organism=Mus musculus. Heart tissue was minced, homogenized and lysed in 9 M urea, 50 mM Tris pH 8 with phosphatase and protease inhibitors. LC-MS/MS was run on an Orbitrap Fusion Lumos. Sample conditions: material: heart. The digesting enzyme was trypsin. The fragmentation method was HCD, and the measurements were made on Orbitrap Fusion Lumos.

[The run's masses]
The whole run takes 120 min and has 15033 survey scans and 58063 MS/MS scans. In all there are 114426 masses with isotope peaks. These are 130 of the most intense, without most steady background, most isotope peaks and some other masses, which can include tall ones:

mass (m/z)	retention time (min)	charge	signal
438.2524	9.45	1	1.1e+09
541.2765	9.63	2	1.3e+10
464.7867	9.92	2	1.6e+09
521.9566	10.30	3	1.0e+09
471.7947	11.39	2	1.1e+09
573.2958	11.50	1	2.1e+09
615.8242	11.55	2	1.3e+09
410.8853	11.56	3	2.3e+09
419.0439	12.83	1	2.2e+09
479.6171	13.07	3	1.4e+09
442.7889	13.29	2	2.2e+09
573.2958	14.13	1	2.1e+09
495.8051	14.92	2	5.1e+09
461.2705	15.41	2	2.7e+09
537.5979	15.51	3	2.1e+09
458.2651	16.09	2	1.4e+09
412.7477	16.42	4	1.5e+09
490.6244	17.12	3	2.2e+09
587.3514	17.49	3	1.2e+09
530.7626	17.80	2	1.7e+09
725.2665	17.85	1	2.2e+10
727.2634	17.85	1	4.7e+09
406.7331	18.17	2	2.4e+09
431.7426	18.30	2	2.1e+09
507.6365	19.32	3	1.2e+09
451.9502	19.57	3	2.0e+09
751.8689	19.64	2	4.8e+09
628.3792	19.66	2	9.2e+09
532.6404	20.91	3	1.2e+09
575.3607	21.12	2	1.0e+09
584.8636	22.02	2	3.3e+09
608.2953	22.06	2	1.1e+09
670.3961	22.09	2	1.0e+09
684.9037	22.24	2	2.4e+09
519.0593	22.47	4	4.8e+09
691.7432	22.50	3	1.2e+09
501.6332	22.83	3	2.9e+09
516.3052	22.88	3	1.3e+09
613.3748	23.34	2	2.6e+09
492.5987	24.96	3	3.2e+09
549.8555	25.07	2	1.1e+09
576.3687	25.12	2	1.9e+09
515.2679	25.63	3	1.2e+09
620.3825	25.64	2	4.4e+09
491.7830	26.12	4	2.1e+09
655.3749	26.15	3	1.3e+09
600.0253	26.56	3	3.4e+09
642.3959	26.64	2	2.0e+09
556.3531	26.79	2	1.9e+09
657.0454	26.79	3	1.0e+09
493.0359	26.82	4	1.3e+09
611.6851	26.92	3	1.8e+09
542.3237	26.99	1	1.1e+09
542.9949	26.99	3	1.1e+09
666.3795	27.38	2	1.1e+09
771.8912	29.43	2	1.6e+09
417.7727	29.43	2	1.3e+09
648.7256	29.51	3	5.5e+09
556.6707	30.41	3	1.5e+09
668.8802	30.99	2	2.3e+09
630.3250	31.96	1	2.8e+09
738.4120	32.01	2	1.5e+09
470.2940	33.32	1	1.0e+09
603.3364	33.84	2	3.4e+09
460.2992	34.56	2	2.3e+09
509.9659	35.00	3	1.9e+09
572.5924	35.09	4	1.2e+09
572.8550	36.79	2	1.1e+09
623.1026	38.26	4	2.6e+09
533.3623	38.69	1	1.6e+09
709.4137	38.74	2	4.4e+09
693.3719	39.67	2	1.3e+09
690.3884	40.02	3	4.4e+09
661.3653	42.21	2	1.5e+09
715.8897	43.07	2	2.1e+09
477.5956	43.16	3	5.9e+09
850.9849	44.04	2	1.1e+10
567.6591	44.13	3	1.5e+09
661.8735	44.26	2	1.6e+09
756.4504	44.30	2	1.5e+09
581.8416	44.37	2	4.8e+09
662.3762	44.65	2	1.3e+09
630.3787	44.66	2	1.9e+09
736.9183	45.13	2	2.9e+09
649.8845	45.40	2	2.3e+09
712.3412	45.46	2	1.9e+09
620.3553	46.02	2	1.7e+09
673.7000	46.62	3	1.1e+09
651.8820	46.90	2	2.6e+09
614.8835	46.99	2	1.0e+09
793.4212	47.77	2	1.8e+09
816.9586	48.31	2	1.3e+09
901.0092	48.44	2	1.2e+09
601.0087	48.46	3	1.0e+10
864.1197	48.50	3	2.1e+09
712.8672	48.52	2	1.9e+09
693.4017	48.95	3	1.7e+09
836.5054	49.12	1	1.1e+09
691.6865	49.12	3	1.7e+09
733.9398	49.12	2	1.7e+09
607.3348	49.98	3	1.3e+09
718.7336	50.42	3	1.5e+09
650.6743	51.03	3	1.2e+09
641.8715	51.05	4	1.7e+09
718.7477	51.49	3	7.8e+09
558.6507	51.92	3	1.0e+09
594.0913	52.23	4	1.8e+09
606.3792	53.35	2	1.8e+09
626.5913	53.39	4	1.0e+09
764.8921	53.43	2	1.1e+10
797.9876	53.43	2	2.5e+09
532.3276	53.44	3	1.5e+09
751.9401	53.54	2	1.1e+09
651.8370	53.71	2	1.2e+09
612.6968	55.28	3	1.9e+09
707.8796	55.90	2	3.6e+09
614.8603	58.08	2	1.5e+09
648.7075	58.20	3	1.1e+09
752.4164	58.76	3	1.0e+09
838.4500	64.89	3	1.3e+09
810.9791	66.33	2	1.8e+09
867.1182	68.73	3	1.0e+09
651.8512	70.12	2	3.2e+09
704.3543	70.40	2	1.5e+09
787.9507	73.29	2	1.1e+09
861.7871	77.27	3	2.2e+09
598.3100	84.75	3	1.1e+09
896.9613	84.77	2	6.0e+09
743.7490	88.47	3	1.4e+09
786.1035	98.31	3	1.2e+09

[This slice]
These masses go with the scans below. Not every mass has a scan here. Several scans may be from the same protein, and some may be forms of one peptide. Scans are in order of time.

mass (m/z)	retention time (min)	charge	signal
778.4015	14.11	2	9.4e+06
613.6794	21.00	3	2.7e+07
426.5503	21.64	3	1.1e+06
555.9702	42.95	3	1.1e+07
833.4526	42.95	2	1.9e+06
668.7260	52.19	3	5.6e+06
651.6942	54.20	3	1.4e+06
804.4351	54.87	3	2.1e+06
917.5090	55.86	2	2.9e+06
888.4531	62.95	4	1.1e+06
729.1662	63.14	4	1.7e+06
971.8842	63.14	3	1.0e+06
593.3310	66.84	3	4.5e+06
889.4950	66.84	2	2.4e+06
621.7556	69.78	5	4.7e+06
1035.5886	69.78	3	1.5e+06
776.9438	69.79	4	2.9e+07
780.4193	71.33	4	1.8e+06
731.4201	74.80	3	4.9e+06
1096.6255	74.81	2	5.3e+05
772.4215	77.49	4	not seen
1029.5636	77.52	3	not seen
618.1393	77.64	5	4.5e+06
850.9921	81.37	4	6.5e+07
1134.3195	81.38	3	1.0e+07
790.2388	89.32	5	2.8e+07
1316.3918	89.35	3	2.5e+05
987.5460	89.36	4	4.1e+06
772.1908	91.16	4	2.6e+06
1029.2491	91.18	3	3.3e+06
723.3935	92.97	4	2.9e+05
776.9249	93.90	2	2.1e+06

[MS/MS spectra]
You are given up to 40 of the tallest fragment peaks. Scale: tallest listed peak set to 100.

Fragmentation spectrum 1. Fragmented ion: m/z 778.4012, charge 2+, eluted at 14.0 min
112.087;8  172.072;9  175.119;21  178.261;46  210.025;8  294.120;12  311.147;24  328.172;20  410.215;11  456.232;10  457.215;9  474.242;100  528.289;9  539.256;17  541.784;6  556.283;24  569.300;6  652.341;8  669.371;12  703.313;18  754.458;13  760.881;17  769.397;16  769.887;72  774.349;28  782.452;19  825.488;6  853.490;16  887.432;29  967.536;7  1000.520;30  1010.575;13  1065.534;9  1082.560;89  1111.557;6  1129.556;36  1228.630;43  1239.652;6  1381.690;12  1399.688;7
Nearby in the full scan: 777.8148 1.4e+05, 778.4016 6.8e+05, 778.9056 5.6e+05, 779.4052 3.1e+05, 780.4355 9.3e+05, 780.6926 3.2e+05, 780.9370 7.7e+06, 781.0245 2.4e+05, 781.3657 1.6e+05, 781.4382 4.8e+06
Interpreted peaks: 175.119 is y1 +R, 474.242 is y4 +QGN, 703.313 is y6 +ND, 774.349 is y7 +A, 887.432 is y8 +I, 1000.520 is y9 +I, 1129.556 is y10 +E, 1228.630 is y11 +V, 172.072 is b2 +NG, 328.172 is b3 +R, 556.283 is b5 +VE, 669.371 is b6 +I, 782.452 is b7 +I, 853.490 is b8 +A, 967.536 is b9 +N, 1082.560 is b10 +D, 541.784 is b10++, 1381.690 is b13 +QGN, 456.232 is y4-H2O, 457.215 is y4-NH3, 1111.557 is y10-H2O, 311.147 is b3-NH3, 410.215 is b4-NH3, 539.256 is b5-NH3, 652.341 is b6-NH3, 1065.534 is b10-NH3, 528.289 is a5, 754.458 is a7, 769.397 is p-H2O++, 769.887 is p-NH3++, 112.087 is imm(R-NH3)
Top candidate: NGRVEIIANDQGNR [99%]
Protein: Endoplasmic reticulum chaperone BiP (Hspa5, P20029)

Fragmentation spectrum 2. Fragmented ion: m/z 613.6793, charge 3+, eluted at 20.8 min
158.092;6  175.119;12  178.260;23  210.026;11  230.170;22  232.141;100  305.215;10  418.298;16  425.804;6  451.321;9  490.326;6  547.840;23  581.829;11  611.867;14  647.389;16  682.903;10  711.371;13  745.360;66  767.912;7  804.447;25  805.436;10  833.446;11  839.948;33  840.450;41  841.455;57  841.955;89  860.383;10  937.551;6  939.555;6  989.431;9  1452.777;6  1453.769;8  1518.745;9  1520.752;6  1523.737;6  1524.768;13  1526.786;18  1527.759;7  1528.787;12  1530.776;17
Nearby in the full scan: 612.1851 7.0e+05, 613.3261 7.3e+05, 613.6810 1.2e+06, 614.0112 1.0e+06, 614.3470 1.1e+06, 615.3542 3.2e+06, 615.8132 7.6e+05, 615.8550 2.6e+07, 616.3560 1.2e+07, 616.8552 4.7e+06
Interpreted peaks: 175.119 is y1 +R, 232.141 is y2 +G, 745.360 is y8, 860.383 is y9 +D, 989.431 is y10 +E, 711.371 is y11++ +K[TMTpro], 418.298 is b1 +[TMTpro]-I, 425.804 is b2++ +K[TMTpro], 490.326 is b3++ +E, 547.840 is b4++ +D, 611.867 is b6++ +GA, 647.389 is b7++ +A, 682.903 is b8++ +A, 804.447 is b10++ +QD, 158.092 is y1-NH3, 305.215 is tag ion
Top candidate: [TMTpro]-IK[TMTpro]EDGAAAQDGR [99%]
Protein: Cytochrome c oxidase assembly protein COX16 homolog, mitochondrial (S2bpcox16, E9PVN6)

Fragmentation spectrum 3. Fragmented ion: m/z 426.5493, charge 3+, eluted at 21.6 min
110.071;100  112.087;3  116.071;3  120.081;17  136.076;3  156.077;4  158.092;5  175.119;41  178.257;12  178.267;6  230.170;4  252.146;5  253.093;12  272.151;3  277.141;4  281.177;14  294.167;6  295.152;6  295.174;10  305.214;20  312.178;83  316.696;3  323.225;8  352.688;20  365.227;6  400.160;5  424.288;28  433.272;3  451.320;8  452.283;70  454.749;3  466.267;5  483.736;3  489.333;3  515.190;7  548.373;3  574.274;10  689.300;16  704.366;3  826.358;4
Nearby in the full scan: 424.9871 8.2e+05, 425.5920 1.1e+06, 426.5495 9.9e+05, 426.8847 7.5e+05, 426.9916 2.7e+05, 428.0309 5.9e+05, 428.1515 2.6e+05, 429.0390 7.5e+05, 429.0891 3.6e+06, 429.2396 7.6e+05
Interpreted peaks: 175.119 is y1 +R, 312.178 is y2 +H, 574.274 is y4 +FD, 689.300 is y5 +D, 826.358 is y6 +H, 452.283 is b1 +[TMTpro]-F, 295.174 is b2++ +H, 704.366 is b3 +D, 352.688 is b3++, 483.736 is b5++ +FD, 158.092 is y1-NH3, 294.167 is y2-H2O, 295.152 is y2-NH3, 424.288 is a1, 253.093 is int(HD), 400.160 is int(HDF), 515.190 is int(HDFD), 110.071 is imm(H), 112.087 is imm(R-NH3), 120.081 is imm(F), 305.214 is tag ion
Top candidate: [TMTpro]-FHDFDHR [99%]
Protein: Scaffold attachment factor B1 (Safb, D3YXK2) (or a close relative)

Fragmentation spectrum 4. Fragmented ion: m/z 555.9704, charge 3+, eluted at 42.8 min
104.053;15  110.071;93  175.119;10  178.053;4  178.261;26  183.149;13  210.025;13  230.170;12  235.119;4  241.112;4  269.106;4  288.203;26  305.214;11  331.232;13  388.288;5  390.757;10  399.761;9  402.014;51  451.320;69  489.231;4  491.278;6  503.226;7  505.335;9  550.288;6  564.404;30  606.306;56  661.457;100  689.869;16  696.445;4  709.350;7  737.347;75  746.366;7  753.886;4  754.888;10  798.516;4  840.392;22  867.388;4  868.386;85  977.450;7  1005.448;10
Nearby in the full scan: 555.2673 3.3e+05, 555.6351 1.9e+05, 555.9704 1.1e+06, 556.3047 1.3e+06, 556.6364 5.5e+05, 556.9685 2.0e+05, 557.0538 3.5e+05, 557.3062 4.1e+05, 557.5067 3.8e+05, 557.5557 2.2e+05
Interpreted peaks: 451.320 is y1 +K[TMTpro], 564.404 is y2 +L, 661.457 is y3 +P, 331.232 is y3++, 798.516 is y4 +H, 399.761 is y4++, 491.278 is b2 +[TMTpro]-GE, 606.306 is b3 +D, 737.347 is b4 +M, 868.386 is b5 +M, 1005.448 is b6 +H, 503.226 is b6++, 709.350 is a4, 840.392 is a5, 977.450 is a6, 235.119 is int(HP), 241.112 is int(MH-CO), 269.106 is int(MH), 104.053 is imm(M), 110.071 is imm(H), 305.214 is tag ion
Top candidate: [TMTpro]-GEDMMHPLK[TMTpro] [99%]
Protein: DnaJ homolog subfamily A member 2 (Dnaja2, Q9QYJ0)

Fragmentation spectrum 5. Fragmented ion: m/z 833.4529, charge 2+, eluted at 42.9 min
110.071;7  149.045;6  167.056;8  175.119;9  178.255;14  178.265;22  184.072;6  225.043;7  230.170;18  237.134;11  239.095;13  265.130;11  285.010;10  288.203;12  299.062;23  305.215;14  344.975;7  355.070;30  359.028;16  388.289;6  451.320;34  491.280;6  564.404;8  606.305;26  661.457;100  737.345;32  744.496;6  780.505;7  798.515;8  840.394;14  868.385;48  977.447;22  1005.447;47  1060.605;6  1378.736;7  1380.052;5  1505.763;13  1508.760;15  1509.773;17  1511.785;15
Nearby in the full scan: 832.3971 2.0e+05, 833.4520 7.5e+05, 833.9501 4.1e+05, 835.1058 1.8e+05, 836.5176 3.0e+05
Same neutral mass as scan 4, in a different charge state and at about the same time. Recurring here: scan 4's b3, b4, b5, b6, y1, y2, y3 and y4.
Interpreted peaks: 451.320 is y1 +K[TMTpro], 564.404 is y2 +L, 661.457 is y3 +P, 798.515 is y4 +H, 1060.605 is y6 +MM, 491.280 is b2 +[TMTpro]-GE, 606.305 is b3 +D, 737.345 is b4 +M, 868.385 is b5 +M, 1005.447 is b6 +H, 780.505 is y4-H2O, 840.394 is a5, 977.447 is a6, 110.071 is imm(H), 305.215 is tag ion
Top candidate: [TMTpro]-GEDMMHPLK[TMTpro] [99%]
Protein: DnaJ homolog subfamily A member 2 (Dnaja2, Q9QYJ0)

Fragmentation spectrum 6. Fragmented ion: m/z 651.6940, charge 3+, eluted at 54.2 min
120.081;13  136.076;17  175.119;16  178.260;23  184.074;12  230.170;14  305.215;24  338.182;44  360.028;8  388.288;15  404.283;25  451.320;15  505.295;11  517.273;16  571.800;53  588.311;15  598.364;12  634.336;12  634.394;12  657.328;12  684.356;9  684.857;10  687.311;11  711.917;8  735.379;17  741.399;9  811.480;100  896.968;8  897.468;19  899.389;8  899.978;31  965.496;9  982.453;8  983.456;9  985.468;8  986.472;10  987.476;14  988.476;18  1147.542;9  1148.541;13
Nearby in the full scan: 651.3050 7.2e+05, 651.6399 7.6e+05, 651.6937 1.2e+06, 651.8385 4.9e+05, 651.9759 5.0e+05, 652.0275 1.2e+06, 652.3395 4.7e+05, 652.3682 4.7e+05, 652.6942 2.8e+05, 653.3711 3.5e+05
Interpreted peaks: 175.119 is y1 +R, 811.480 is y7, 571.800 is b7++, 684.356 is b9++ +PQ, 598.364 is b3-NH3, 305.215 is tag ion, 684.857 is b9++ 13C
Top candidate: [TMTpro]-GPRPWEDPQLLQGR [60%]
Protein: Cytochrome c oxidase assembly protein COX16 homolog, mitochondrial (S2bpcox16, E9PVN6), if the peptide is right

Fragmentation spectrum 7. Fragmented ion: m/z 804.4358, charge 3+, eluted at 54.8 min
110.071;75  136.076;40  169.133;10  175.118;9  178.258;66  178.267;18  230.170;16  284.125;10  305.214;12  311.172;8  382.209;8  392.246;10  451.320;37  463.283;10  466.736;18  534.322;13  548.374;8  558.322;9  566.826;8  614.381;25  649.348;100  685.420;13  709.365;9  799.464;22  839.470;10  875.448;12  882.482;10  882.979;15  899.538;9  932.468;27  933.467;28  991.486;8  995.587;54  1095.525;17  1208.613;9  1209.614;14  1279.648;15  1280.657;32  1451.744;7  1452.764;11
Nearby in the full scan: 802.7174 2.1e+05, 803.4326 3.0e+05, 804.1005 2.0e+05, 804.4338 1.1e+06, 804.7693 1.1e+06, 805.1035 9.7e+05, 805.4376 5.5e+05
Interpreted peaks: 451.320 is y1 +K[TMTpro], 614.381 is y2 +Y, 685.420 is y3 +A, 799.464 is y4 +N, 995.587 is y6 +PV, 566.826 is y7++ +H, 392.246 is b1 +[TMTpro]-S, 463.283 is b2 +A, 534.322 is b3 +A, 649.348 is b4 +D, 875.448 is b6 +PE, 932.468 is b7 +G, 1095.525 is b8 +Y, 1208.613 is b9 +L, 1279.648 is b10 +A, 284.125 is int(ADP), 311.172 is int(PVN), 382.209 is int(PVNA), 110.071 is imm(H), 136.076 is imm(Y), 305.214 is tag ion, 933.467 is b7 13C
Top candidate: [TMTpro]-SAADPEGYLAHPVNAYK[TMTpro] [99%]
Protein: Prolyl 4-hydroxylase subunit alpha-2 (P4ha2, Q60716)

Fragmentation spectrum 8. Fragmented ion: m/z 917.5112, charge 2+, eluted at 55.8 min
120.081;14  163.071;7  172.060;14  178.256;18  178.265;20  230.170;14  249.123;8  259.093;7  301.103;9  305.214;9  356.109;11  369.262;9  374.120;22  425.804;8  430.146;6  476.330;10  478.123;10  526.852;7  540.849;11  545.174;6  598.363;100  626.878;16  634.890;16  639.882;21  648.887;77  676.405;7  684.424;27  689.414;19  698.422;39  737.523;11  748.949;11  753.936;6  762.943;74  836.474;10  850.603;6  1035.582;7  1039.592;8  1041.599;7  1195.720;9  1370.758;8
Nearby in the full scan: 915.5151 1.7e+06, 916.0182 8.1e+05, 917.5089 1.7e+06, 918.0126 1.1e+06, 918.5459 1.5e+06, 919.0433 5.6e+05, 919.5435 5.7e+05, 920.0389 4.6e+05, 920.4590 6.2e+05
Interpreted peaks: 163.071 is y2 +GS, 737.523 is b1 +[TMTpro]-K[TMTpro], 850.603 is b2 +I, 1195.720 is b5 +TED, 598.363 is b5++, 648.887 is b6++ +T, 698.422 is b7++ +V, 762.943 is b8++ +E, 836.474 is b9++ +F, 639.882 is b6-H2O++, 689.414 is b7-H2O++, 753.936 is b8-H2O++, 120.081 is imm(F), 305.214 is tag ion
Top candidate: [TMTpro]-K[TMTpro]ITEDTVEFGS [99%]
Protein: ATP-binding cassette sub-family D member 3 (Abcd3, P55096)

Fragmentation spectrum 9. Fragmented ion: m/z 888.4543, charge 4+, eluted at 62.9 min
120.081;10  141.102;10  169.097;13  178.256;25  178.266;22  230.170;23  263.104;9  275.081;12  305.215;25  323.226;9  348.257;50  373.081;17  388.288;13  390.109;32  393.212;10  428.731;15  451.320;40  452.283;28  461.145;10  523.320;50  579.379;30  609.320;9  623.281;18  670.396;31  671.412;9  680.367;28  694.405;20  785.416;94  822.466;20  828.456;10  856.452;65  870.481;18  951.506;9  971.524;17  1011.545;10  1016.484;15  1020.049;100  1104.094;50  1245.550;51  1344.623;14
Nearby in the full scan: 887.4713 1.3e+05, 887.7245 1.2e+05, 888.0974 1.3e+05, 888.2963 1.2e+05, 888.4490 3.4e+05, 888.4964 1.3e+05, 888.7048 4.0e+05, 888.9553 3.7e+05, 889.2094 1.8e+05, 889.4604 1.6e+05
Interpreted peaks: 451.320 is y1 +K[TMTpro], 579.379 is y2 +Q, 694.405 is y3 +D, 822.466 is y5 +GA, 951.506 is y6 +E, 971.524 is y13++, 1020.049 is y14++ +P, 680.367 is y14+++, 1104.094 is y16++ +PA, 452.283 is b1 +[TMTpro]-F, 523.320 is b2 +A, 785.416 is b4 +FD, 856.452 is b5 +A, 1016.484 is b6 +C[Carbamidomethyl], 1245.550 is b8 +ND, 1344.623 is b9 +V, 828.456 is a5, 141.102 is int(PA-CO), 169.097 is int(PA), 263.104 is int(FD), 275.081 is int(C[Carbamidomethyl]N), 390.109 is int(C[Carbamidomethyl]ND), 461.145 is int(DAC[Carbamidomethyl]N), 120.081 is imm(F), 305.215 is tag ion
Top candidate: [TMTpro]-FAFDAC[Carbamidomethyl]NDVPAPPK[TMTpro]ESSASEGADQK[TMTpro] [99%]
Protein: Scaffold attachment factor B1 (Safb, D3YXK2) (or a close relative)

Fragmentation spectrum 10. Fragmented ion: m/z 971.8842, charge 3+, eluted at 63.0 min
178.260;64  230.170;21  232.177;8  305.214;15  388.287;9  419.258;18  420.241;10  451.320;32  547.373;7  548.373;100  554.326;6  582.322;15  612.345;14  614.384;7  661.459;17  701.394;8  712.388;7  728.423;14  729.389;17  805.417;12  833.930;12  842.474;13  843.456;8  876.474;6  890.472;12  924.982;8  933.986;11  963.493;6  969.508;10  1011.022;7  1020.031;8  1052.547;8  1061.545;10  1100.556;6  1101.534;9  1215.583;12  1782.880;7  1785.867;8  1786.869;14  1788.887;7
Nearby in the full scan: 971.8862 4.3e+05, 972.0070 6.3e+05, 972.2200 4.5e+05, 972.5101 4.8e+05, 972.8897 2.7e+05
Interpreted peaks: 451.320 is y1 +K[TMTpro], 548.373 is y2 +P, 661.459 is y3 +L, 420.241 is b1 +[TMTpro]-D, 612.345 is b5++, 712.388 is b7++ +AE, 805.417 is b9++ +GE, 833.930 is b10++ +G, 890.472 is b11++ +L, 933.986 is b12++ +S, 969.508 is b13++ +A, 1020.031 is b14++ +T, 924.982 is b12-H2O++, 1011.022 is b14-H2O++, 1061.545 is b15-H2O++, 305.214 is tag ion
Top candidate: [TMTpro]-DQQK[TMTpro]DAEGEGLSATTLLPK[TMTpro] [99%]
Protein: Prenylated Rab acceptor protein 1 (Rabac1, Q9Z0S9)

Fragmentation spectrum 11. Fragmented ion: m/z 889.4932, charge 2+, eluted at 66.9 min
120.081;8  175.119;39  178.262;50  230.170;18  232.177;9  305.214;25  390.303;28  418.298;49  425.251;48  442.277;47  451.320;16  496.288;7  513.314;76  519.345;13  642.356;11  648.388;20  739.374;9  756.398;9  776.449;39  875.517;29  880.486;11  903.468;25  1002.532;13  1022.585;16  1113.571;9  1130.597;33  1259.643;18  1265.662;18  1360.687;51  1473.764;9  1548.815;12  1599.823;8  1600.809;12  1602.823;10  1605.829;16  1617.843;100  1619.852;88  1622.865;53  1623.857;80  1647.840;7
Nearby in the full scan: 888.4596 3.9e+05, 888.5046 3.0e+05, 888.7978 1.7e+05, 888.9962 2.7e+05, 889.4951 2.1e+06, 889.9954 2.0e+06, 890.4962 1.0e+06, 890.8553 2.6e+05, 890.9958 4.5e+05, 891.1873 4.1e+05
Interpreted peaks: 175.119 is y1 +R, 442.277 is y4 +PGI, 513.314 is y5 +A, 642.356 is y6 +E, 756.398 is y7 +N, 903.468 is y8 +F, 1002.532 is y9 +V, 1130.597 is y10 +Q, 1259.643 is y11 +E, 1360.687 is y12 +T, 418.298 is b1 +[TMTpro]-L, 519.345 is b2 +T, 648.388 is b3 +E, 776.449 is b4 +Q, 875.517 is b5 +V, 1022.585 is b6 +F, 1265.662 is b8 +NE, 425.251 is y4-NH3, 496.288 is y5-NH3, 739.374 is y7-NH3, 1113.571 is y10-NH3, 1473.764 is b11-NH3, 390.303 is a1, 880.486 is p-H2O++, 120.081 is imm(F), 305.214 is tag ion
Top candidate: [TMTpro]-LTEQVFNEAPGIR [99%]
Protein: Alanine aminotransferase 1 (Gpt, Q8QZR5)

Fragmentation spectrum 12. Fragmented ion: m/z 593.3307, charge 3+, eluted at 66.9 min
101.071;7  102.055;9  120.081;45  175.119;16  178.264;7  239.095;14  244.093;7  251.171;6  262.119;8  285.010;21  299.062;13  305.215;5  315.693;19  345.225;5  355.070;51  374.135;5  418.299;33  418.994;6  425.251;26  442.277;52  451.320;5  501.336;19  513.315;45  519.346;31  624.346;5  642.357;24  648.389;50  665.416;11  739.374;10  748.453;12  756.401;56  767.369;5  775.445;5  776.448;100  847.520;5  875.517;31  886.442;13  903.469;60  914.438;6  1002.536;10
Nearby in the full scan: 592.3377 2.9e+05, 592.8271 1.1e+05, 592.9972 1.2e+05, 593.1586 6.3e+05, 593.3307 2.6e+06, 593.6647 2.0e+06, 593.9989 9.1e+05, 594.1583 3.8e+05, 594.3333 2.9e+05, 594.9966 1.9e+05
Same neutral mass as scan 11, at another charge and at about the same time. Shared peaks include scan 11's b5, y1, y4, y5, y6, y7, y8 and y9.
Interpreted peaks: 175.119 is y1 +R, 345.225 is y3 +GI, 442.277 is y4 +P, 513.315 is y5 +A, 642.357 is y6 +E, 756.401 is y7 +N, 903.469 is y8 +F, 1002.536 is y9 +V, 418.299 is b1 +[TMTpro]-L, 519.346 is b2 +T, 648.389 is b3 +E, 776.448 is b4 +Q, 875.517 is b5 +V, 425.251 is y4-NH3, 624.346 is y6-H2O, 739.374 is y7-NH3, 886.442 is y8-NH3, 501.336 is b2-H2O, 748.453 is a4, 847.520 is a5, 244.093 is int(NE), 262.119 is int(FN), 101.071 is imm(Q), 102.055 is imm(E), 120.081 is imm(F), 305.215 is tag ion
Top candidate: [TMTpro]-LTEQVFNEAPGIR [99%]
Protein: Alanine aminotransferase 1 (Gpt, Q8QZR5)

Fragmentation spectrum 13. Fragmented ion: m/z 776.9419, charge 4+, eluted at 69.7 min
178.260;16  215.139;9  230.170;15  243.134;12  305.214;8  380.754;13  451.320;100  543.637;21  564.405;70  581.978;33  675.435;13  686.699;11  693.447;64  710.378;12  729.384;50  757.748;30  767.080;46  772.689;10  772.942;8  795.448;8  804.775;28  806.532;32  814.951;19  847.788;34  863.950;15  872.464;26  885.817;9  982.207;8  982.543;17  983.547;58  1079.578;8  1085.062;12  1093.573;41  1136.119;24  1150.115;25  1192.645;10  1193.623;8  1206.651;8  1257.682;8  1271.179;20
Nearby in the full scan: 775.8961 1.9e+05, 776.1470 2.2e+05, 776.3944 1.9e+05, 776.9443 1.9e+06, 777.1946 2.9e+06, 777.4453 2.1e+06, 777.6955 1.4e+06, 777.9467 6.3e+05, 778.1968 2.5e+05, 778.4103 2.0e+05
Interpreted peaks: 451.320 is y1 +K[TMTpro], 564.405 is y2 +I, 693.447 is y3 +E, 806.532 is y4 +L, 380.754 is b4++, 814.951 is b11++, 543.637 is b11+++, 872.464 is b12++ +D, 581.978 is b12+++, 686.699 is b16+++, 710.378 is b17+++ +A, 1093.573 is b18++ +G, 729.384 is b18+++, 1150.115 is b19++ +L, 767.080 is b19+++, 1206.651 is b20++ +L, 804.775 is b20+++, 1271.179 is b21++ +E, 847.788 is b21+++, 675.435 is y3-H2O, 863.950 is b12-NH3++, 1085.062 is b18-NH3++, 772.689 is p-NH3++++, 215.139 is int(EL-CO), 243.134 is int(EL), 305.214 is tag ion, 772.942 is p-NH3++++ 13C
Top candidate: [TMTpro]-IVSRPEELREDDVGTGAGLLEIK[TMTpro] [90%]
Protein: T-complex protein 1 subunit gamma (Cct3, P80318)

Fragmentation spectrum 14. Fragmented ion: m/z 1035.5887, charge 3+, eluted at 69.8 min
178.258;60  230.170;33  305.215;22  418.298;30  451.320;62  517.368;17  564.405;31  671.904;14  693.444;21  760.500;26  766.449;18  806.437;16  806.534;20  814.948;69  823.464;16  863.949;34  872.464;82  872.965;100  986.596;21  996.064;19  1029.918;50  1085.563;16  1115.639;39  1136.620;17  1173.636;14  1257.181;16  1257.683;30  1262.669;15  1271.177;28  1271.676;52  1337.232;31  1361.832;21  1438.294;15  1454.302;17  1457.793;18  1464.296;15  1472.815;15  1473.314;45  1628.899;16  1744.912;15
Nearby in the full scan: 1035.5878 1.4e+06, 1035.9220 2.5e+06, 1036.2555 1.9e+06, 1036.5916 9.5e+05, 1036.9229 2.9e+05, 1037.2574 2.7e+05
The same neutral mass as scan 13, at another charge and at about the same time. Recurring here: that scan's b11++, b12++, b21++, y1, y2, y3 and y4.
Interpreted peaks: 451.320 is y1 +K[TMTpro], 564.405 is y2 +I, 693.444 is y3 +E, 806.534 is y4 +L, 1361.832 is y11, 418.298 is b1 +[TMTpro]-I, 517.368 is b2 +V, 760.500 is b4 +SR, 986.596 is b6 +PE, 1115.639 is b7 +E, 1628.899 is b11, 814.948 is b11++, 872.464 is b12++ +D, 1271.177 is b21++, 806.437 is b11-NH3++, 863.949 is b12-NH3++, 1262.669 is b21-NH3++, 1029.918 is p-NH3+++, 305.215 is tag ion, 872.965 is b12++ 13C, 1271.676 is b21++ 13C
Top candidate: [TMTpro]-IVSRPEELREDDVGTGAGLLEIK[TMTpro] [99%]
Protein: T-complex protein 1 subunit gamma (Cct3, P80318)

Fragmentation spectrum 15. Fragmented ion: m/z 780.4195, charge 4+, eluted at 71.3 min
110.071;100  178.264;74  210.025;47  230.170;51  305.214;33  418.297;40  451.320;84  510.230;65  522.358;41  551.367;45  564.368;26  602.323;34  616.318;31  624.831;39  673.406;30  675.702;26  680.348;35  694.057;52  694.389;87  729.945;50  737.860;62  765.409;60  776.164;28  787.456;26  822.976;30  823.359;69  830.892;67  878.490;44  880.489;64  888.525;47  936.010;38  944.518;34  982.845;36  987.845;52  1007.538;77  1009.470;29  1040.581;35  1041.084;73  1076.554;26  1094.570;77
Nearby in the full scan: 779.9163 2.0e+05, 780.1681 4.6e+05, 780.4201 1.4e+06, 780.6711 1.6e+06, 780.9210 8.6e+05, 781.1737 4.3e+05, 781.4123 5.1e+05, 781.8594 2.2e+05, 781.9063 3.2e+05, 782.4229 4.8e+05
Interpreted peaks: 451.320 is y1 +K[TMTpro], 522.358 is y2 +A, 551.367 is y4++ +FK[TMTpro], 673.406 is y6++ +ED, 729.945 is y7++ +I, 787.456 is y8++ +D, 822.976 is y9++ +A, 880.489 is y10++ +D, 944.518 is y11++ +Q, 675.702 is y12+++ +H, 418.297 is b1 +[TMTpro]-I, 765.409 is b3 +EW[Dioxidation], 878.490 is b4 +L, 1007.538 is b5 +E, 1094.570 is b6 +S, 616.318 is b7++ +H, 680.348 is b8++ +Q, 737.860 is b9++ +D, 830.892 is b11++ +AD, 1009.470 is b14++ +IED, 936.010 is y11-NH3++, 1076.554 is b6-H2O, 776.164 is p-NH3++++, 110.071 is imm(H), 305.214 is tag ion
Top candidate: [TMTpro]-IEW[Dioxidation]LESHQDADIEDFK[TMTpro]AK[TMTpro] [90%]
Protein: Endoplasmic reticulum chaperone BiP (Hspa5, P20029)

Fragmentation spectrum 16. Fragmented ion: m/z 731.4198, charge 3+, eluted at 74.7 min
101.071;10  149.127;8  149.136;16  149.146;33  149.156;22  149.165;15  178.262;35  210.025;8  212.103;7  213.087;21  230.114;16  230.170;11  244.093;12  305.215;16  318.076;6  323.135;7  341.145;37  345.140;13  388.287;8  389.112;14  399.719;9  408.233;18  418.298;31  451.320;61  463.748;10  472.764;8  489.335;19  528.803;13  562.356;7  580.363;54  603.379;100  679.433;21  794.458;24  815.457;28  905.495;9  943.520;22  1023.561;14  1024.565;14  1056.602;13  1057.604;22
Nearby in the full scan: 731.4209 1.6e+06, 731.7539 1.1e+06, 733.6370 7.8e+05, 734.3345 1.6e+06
Interpreted peaks: 451.320 is y1 +K[TMTpro], 580.363 is y2 +E, 679.433 is y3 +V, 794.458 is y4 +D, 1023.561 is y6 +TQ, 418.298 is b1 +[TMTpro]-I, 489.335 is b2 +A, 603.379 is b3 +N, 815.457 is b5 +PD, 943.520 is b6 +Q, 1056.602 is b7 +L, 562.356 is y2-H2O, 905.495 is y5-NH3, 212.103 is int(NP), 213.087 is int(PD), 230.114 is int(TQ), 244.093 is int(DQ), 341.145 is int(PDQ), 345.140 is int(TQD), 101.071 is imm(Q), 305.215 is tag ion, 1024.565 is y6 13C
Top candidate: [TMTpro]-IANPDQLLTQDVEK[TMTpro] [99%]
Protein: ATP-binding cassette sub-family D member 3 (Abcd3, P55096)

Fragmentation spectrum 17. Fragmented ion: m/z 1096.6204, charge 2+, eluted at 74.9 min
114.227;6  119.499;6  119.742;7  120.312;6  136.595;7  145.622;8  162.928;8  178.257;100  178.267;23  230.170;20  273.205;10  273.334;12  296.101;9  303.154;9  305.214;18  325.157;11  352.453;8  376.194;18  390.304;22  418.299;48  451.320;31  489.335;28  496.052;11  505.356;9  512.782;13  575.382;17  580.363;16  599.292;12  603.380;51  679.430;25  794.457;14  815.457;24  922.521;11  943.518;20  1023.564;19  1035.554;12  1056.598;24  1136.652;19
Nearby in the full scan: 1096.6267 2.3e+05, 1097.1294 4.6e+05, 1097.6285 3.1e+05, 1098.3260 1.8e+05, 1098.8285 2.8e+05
The same neutral mass as scan 16, in a different charge state and at about the same time. Recurring here: that scan's b5, b6, b7, y1, y2, y3, y4 and y6.
Interpreted peaks: 451.320 is y1 +K[TMTpro], 580.363 is y2 +E, 679.430 is y3 +V, 794.457 is y4 +D, 922.521 is y5 +Q, 1023.564 is y6 +T, 1136.652 is y7 +L, 418.299 is b1 +[TMTpro]-I, 489.335 is b2 +A, 603.380 is b3 +N, 815.457 is b5 +PD, 943.518 is b6 +Q, 1056.598 is b7 +L, 390.304 is a1, 575.382 is a3, 305.214 is tag ion
Top candidate: [TMTpro]-IANPDQLLTQDVEK[TMTpro] [90%]
Protein: ATP-binding cassette sub-family D member 3 (Abcd3, P55096)

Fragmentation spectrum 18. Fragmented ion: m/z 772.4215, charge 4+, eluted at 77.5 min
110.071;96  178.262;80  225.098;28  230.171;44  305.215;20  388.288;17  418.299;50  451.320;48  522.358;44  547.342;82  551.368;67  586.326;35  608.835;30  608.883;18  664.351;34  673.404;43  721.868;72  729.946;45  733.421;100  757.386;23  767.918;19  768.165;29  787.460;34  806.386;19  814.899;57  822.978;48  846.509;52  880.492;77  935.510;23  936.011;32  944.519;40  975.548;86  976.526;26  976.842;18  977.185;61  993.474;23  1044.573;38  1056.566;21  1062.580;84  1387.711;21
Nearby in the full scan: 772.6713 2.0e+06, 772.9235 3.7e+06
Compared with scan 15, this peptide measures about 31.99 Da lighter. The peaks in common include that scan's y2, y4++, y6++, y7++, y8++, y9++, y10++ and y11++. Moved by the same mass, divided by the ion's charge: that scan's b3 to 733.421, b4 to 846.509, b5 to 975.548, b6 to 1062.580, b8++ to 664.351.
Interpreted peaks: 451.320 is y1 +K[TMTpro], 522.358 is y2 +A, 551.368 is y4++ +FK[TMTpro], 608.883 is y5++ +D, 673.404 is y6++ +E, 729.946 is y7++ +I, 787.460 is y8++ +D, 822.978 is y9++ +A, 880.492 is y10++ +D, 944.519 is y11++ +Q, 1056.566 is y13++ +SH, 418.299 is b1 +[TMTpro]-I, 547.342 is b2 +E, 733.421 is b3 +W, 846.509 is b4 +L, 975.548 is b5 +E, 1062.580 is b6 +S, 664.351 is b8++ +HQ, 721.868 is b9++ +D, 757.386 is b10++ +A, 814.899 is b11++ +D, 993.474 is b14++ +IED, 935.510 is y11-H2O++, 936.011 is y11-NH3++, 1044.573 is b6-H2O, 806.386 is b11-NH3++, 767.918 is p-H2O++++, 768.165 is p-NH3++++, 225.098 is int(SH), 110.071 is imm(H), 305.215 is tag ion
Top candidate: [TMTpro]-IEWLESHQDADIEDFK[TMTpro]AK[TMTpro] [99%]
Protein: Endoplasmic reticulum chaperone BiP (Hspa5, P20029)

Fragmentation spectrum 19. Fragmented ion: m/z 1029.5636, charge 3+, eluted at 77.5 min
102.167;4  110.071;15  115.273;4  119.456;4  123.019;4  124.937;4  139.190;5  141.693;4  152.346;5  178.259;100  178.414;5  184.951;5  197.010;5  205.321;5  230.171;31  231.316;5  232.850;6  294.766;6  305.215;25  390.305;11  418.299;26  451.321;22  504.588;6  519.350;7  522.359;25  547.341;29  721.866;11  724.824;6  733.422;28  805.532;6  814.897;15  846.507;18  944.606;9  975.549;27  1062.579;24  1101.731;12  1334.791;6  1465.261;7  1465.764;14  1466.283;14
The same neutral mass as scan 18, in a different charge state and at about the same time. Recurring here: scan 18's b3, b4, b5, b6, b9++, b11++, y1 and y2.
Interpreted peaks: 451.321 is y1 +K[TMTpro], 522.359 is y2 +A, 1101.731 is y4 +FK[TMTpro], 418.299 is b1 +[TMTpro]-I, 547.341 is b2 +E, 733.422 is b3 +W, 846.507 is b4 +L, 975.549 is b5 +E, 1062.579 is b6 +S, 721.866 is b9++ +HQD, 814.897 is b11++ +AD, 390.305 is a1, 519.350 is a2, 110.071 is imm(H), 305.215 is tag ion
Top candidate: [TMTpro]-IEWLESHQDADIEDFK[TMTpro]AK[TMTpro] [99%]
Protein: Endoplasmic reticulum chaperone BiP (Hspa5, P20029)

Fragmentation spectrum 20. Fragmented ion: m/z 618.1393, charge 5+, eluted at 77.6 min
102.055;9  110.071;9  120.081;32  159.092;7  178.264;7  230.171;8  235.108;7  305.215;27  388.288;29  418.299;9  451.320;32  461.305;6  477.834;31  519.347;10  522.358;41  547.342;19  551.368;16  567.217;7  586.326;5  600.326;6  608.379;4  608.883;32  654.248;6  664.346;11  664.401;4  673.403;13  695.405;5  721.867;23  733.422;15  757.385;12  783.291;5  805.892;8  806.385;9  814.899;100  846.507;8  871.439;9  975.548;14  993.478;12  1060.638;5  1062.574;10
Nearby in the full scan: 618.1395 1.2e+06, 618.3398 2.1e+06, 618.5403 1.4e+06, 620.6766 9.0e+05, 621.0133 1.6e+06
The same neutral mass as scan 18, at another charge and at about the same time. Recurring here: that scan's b10++, b11++, b14++, y1, y2, y4++, y5++ and y6++.
Interpreted peaks: 451.320 is y1 +K[TMTpro], 522.358 is y2 +A, 477.834 is y3++ +K[TMTpro], 551.368 is y4++ +F, 608.883 is y5++ +D, 673.403 is y6++ +E, 418.299 is b1 +[TMTpro]-I, 547.342 is b2 +E, 733.422 is b3 +W, 846.507 is b4 +L, 975.548 is b5 +E, 1062.574 is b6 +S, 600.326 is b7++ +H, 721.867 is b9++ +QD, 757.385 is b10++ +A, 814.899 is b11++ +D, 871.439 is b12++ +I, 993.478 is b14++ +ED, 664.401 is y6-H2O++, 805.892 is b11-H2O++, 806.385 is b11-NH3++, 519.347 is a2, 695.405 is int(DFK[TMTpro]), 102.055 is imm(E), 110.071 is imm(H), 120.081 is imm(F), 159.092 is imm(W), 305.215 is tag ion
Top candidate: [TMTpro]-IEWLESHQDADIEDFK[TMTpro]AK[TMTpro] [99%]
Protein: Endoplasmic reticulum chaperone BiP (Hspa5, P20029)

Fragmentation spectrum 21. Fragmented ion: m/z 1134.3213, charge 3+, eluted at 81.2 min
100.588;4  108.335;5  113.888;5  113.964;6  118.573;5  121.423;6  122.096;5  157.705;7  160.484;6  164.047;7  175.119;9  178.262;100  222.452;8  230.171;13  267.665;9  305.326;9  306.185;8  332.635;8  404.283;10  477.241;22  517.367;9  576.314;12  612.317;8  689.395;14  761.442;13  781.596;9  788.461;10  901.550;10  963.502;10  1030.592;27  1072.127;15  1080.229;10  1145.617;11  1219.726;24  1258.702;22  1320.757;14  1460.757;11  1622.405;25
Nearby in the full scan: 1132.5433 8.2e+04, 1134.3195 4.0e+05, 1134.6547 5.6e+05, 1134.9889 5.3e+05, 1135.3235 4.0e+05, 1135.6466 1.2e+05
Interpreted peaks: 175.119 is y1 +R, 477.241 is y5, 576.314 is y6 +V, 689.395 is y7 +L, 788.461 is y8 +V, 901.550 is y9 +I, 1030.592 is y10 +E, 1145.617 is y11 +D, 1258.702 is y12 +I, 1460.757 is y14 +SD, 1219.726 is y17++ +LK[TMTpro]K[TMTpro], 1320.757 is y19++ +SD, 404.283 is b1 +[TMTpro]-V, 517.367 is b2 +L, 761.442 is b4 +ED, 963.502 is b6 +SD, 1072.127 is b11++
Top candidate: [TMTpro]-VLEDSDLK[TMTpro]K[TMTpro]SDIDEIVLVGGSTR [99%]
Protein: Endoplasmic reticulum chaperone BiP (Hspa5, P20029)

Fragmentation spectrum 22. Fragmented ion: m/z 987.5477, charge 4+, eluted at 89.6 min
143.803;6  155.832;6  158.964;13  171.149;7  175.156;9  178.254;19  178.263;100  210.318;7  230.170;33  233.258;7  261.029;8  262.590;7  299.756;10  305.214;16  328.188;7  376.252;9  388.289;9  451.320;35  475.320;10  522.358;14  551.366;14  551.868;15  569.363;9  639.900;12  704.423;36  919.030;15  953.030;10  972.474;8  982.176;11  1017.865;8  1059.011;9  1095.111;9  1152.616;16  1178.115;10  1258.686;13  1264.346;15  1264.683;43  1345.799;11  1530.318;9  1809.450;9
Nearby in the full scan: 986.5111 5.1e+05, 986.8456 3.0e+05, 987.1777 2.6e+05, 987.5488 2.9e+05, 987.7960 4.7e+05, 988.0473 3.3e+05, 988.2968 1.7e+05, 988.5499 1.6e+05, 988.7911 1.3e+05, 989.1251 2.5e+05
Relative to scan 20, the neutral mass is about 860.50 Da heavier. The peaks in common include that scan's y1, y2 and y4++.
Interpreted peaks: 451.320 is y1 +K[TMTpro], 522.358 is y2 +A, 551.366 is y4++ +FK[TMTpro], 1345.799 is y6 +ED, 376.252 is b1 +[TMTpro]-A, 475.320 is b2 +V, 639.900 is b6++, 704.423 is b7++ +E, 953.030 is b11-H2O++, 305.214 is tag ion, 551.868 is y4++ 13C
Top candidate: [TMTpro]-AVEEK[TMTpro]IEWLESHQDADIEDFK[TMTpro]AK[TMTpro] [90%]
Protein: Endoplasmic reticulum chaperone BiP (Hspa5, P20029)

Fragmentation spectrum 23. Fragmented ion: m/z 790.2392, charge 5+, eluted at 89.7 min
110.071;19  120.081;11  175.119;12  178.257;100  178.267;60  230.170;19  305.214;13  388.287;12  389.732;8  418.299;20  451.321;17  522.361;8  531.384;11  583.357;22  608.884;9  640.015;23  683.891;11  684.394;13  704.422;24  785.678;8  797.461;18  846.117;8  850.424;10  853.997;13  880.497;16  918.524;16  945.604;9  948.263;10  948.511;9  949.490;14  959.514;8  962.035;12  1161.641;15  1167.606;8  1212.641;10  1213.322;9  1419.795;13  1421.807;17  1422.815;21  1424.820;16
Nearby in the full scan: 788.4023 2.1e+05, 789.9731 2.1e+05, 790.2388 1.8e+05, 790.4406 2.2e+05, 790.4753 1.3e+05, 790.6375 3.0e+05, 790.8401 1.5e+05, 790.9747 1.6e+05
The same neutral mass as scan 22, in a different charge state and at about the same time. Shared peaks include scan 22's b7++, y1 and y2.
Interpreted peaks: 451.321 is y1 +K[TMTpro], 522.361 is y2 +A, 608.884 is y5++ +DFK[TMTpro], 880.497 is y10++, 583.357 is b5++, 704.422 is b7++ +IE, 797.461 is b8++ +W, 853.997 is b9++ +L, 918.524 is b10++ +E, 962.035 is b11++ +S, 949.490 is b19+++, 110.071 is imm(H), 120.081 is imm(F), 305.214 is tag ion
Top candidate: [TMTpro]-AVEEK[TMTpro]IEWLESHQDADIEDFK[TMTpro]AK[TMTpro] [99%]
Protein: Endoplasmic reticulum chaperone BiP (Hspa5, P20029)

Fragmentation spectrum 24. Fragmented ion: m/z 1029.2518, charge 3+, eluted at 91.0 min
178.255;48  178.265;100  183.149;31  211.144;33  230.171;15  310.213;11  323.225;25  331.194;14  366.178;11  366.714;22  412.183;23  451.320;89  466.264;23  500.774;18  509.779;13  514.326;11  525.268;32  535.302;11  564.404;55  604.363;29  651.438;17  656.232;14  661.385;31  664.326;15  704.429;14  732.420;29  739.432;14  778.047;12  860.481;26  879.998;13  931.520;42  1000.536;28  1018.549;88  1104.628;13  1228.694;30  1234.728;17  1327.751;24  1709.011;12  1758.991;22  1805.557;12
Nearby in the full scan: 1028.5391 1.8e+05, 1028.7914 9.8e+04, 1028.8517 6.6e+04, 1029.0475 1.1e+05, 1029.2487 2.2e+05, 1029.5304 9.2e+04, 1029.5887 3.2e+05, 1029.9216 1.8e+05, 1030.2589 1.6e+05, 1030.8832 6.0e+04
Interpreted peaks: 451.320 is y1 +K[TMTpro], 564.404 is y2 +I, 1234.728 is y8, 1758.991 is y14, 879.998 is y14++, 604.363 is b3 +[TMTpro]-GIE, 661.385 is b4 +G, 732.420 is b5 +A, 860.481 is b6 +Q, 931.520 is b7 +A, 1018.549 is b8 +S, 1228.694 is b10 +PL, 1327.751 is b11 +V, 1104.628 is y7-NH3, 1000.536 is b8-H2O, 704.429 is a5, 183.149 is int(PL-CO), 211.144 is int(PL), 310.213 is int(PLV), 412.183 is int(PGAGE), 525.268 is int(PGAGEI)
Top candidate: [TMTpro]-GIEGAQASPLVPGAGEIINTDNIIK[TMTpro] [90%]
Protein: ATP-binding cassette sub-family D member 3 (Abcd3, P55096)

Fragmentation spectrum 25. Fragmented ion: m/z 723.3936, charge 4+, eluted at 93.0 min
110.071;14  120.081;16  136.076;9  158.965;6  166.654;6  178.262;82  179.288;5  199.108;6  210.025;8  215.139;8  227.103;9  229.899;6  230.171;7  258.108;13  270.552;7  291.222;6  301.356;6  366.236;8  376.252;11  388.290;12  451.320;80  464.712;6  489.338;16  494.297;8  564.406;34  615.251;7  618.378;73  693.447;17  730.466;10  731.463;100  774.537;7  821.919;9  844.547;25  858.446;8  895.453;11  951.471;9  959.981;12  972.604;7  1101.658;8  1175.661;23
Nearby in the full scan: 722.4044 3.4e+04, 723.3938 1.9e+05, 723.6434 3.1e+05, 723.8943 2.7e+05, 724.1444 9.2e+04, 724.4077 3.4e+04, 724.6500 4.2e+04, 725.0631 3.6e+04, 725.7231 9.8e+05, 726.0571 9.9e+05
Interpreted peaks: 451.320 is y1 +K[TMTpro], 564.406 is y2 +I, 693.447 is y3 +E, 1175.661 is y8, 821.919 is y12++, 895.453 is y13++ +F, 959.981 is y14++ +E, 376.252 is b1 +[TMTpro]-A, 489.338 is b2 +I, 618.378 is b3 +E, 731.463 is b4 +L, 844.547 is b5 +L, 972.604 is b6 +Q, 1101.658 is b7 +E, 858.446 is b12++, 951.471 is y14-NH3++, 199.108 is int(PE-CO), 227.103 is int(PE), 258.108 is int(QE), 110.071 is imm(H), 120.081 is imm(F)
Top candidate: [TMTpro]-AIELLQEFSDQHPENAAEIK[TMTpro] [99%]
Protein: Signal recognition particle subunit SRP72 (Srp72, F8VQC1)

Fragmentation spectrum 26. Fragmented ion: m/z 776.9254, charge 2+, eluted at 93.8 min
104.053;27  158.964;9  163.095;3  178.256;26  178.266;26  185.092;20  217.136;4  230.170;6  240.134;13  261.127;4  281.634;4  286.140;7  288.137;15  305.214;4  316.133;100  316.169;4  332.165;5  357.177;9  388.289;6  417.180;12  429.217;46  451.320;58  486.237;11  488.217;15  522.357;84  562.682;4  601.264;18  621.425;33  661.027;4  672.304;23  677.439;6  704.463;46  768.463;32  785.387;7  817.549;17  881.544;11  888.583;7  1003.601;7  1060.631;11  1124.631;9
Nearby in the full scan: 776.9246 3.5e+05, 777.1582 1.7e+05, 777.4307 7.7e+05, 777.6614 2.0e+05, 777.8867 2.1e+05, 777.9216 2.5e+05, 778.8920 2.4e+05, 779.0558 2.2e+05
Interpreted peaks: 451.320 is y1 +K[TMTpro], 522.357 is y2 +A, 621.425 is y3 +V, 768.463 is y4 +M[Oxidation], 881.544 is y5 +I, 1124.631 is y8 +GDA, 185.092 is b2 +[Acetyl]-AA, 316.133 is b3 +M, 429.217 is b4 +L, 486.237 is b5 +G, 601.264 is b6 +D, 672.304 is b7 +A, 785.387 is b8 +I, 704.463 is y4-CH4SO, 817.549 is y5-CH4SO, 888.583 is y6-CH4SO, 1060.631 is y8-CH4SO, 288.137 is a3, 261.127 is int(IM[Oxidation]), 286.140 is int(LGD), 316.169 is int(AML), 332.165 is int(AIM[Oxidation]), 357.177 is int(LGDA), 417.180 is int(MLGD), 104.053 is imm(M), 305.214 is tag ion
Top candidate: [Acetyl]-AAMLGDAIM[Oxidation]VAK[TMTpro] [99%]
Protein: Atypical kinase COQ8A, mitochondrial (Coq8a, Q60936)

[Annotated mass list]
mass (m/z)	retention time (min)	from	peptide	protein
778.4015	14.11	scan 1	NGRVEIIANDQGNR	Hspa5
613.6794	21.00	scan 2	[TMTpro]-IK[TMTpro]EDGAAAQDGR	S2bpcox16
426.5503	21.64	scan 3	[TMTpro]-FHDFDHR	Safb (or a close relative)
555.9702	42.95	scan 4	[TMTpro]-GEDMMHPLK[TMTpro]	Dnaja2
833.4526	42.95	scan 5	[TMTpro]-GEDMMHPLK[TMTpro]	Dnaja2
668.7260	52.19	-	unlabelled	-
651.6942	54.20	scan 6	[TMTpro]-GPRPWEDPQLLQGR (uncertain)	S2bpcox16, if the peptide is right
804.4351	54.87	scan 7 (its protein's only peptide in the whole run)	[TMTpro]-SAADPEGYLAHPVNAYK[TMTpro]	P4ha2 (rests on one peptide)
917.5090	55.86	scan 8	[TMTpro]-K[TMTpro]ITEDTVEFGS	Abcd3
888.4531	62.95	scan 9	[TMTpro]-FAFDAC[Carbamidomethyl]NDVPAPPK[TMTpro]ESSASEGADQK[TMTpro]	Safb (or a close relative)
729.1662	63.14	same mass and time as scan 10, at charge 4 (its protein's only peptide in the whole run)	[TMTpro]-DQQK[TMTpro]DAEGEGLSATTLLPK[TMTpro]	Rabac1 (rests on one peptide)
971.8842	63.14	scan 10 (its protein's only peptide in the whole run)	[TMTpro]-DQQK[TMTpro]DAEGEGLSATTLLPK[TMTpro]	Rabac1 (rests on one peptide)
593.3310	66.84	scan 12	[TMTpro]-LTEQVFNEAPGIR	Gpt
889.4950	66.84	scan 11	[TMTpro]-LTEQVFNEAPGIR	Gpt
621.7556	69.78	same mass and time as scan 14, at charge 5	[TMTpro]-IVSRPEELREDDVGTGAGLLEIK[TMTpro]	Cct3
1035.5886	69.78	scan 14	[TMTpro]-IVSRPEELREDDVGTGAGLLEIK[TMTpro]	Cct3
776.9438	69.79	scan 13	[TMTpro]-IVSRPEELREDDVGTGAGLLEIK[TMTpro]	Cct3
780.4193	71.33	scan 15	[TMTpro]-IEW[Dioxidation]LESHQDADIEDFK[TMTpro]AK[TMTpro]	Hspa5
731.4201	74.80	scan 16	[TMTpro]-IANPDQLLTQDVEK[TMTpro]	Abcd3
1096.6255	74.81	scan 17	[TMTpro]-IANPDQLLTQDVEK[TMTpro]	Abcd3
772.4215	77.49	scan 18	[TMTpro]-IEWLESHQDADIEDFK[TMTpro]AK[TMTpro]	Hspa5
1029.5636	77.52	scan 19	[TMTpro]-IEWLESHQDADIEDFK[TMTpro]AK[TMTpro]	Hspa5
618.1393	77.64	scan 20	[TMTpro]-IEWLESHQDADIEDFK[TMTpro]AK[TMTpro]	Hspa5
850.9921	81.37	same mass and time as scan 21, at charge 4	[TMTpro]-VLEDSDLK[TMTpro]K[TMTpro]SDIDEIVLVGGSTR	Hspa5
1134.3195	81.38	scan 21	[TMTpro]-VLEDSDLK[TMTpro]K[TMTpro]SDIDEIVLVGGSTR	Hspa5
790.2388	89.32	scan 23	[TMTpro]-AVEEK[TMTpro]IEWLESHQDADIEDFK[TMTpro]AK[TMTpro]	Hspa5
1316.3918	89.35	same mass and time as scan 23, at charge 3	[TMTpro]-AVEEK[TMTpro]IEWLESHQDADIEDFK[TMTpro]AK[TMTpro]	Hspa5
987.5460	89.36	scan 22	[TMTpro]-AVEEK[TMTpro]IEWLESHQDADIEDFK[TMTpro]AK[TMTpro]	Hspa5
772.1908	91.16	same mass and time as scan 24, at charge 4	[TMTpro]-GIEGAQASPLVPGAGEIINTDNIIK[TMTpro]	Abcd3
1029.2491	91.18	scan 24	[TMTpro]-GIEGAQASPLVPGAGEIINTDNIIK[TMTpro]	Abcd3
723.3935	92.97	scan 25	[TMTpro]-AIELLQEFSDQHPENAAEIK[TMTpro]	Srp72
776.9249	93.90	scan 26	[Acetyl]-AAMLGDAIM[Oxidation]VAK[TMTpro]	Coq8a

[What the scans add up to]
- Scans 1, 15, 18, 19, 20, 21, 22 and 23: 4 peptides of Endoplasmic reticulum chaperone BiP (Hspa5, P20029). These scans cover residues 48-61, 346-368 and 598-620 of its 655 residues.
- Scans 3 and 9: 2 peptides of Scaffold attachment factor B1 (Safb, D3YXK2). These scans cover residues 379-403 and 768-774 of its 937 residues. Each could also come from a close relative.
- Scans 8, 16, 17 and 24: 3 peptides of ATP-binding cassette sub-family D member 3 (Abcd3, P55096). These scans cover residues 182-195, 417-441 and 649-659 of its 659 residues.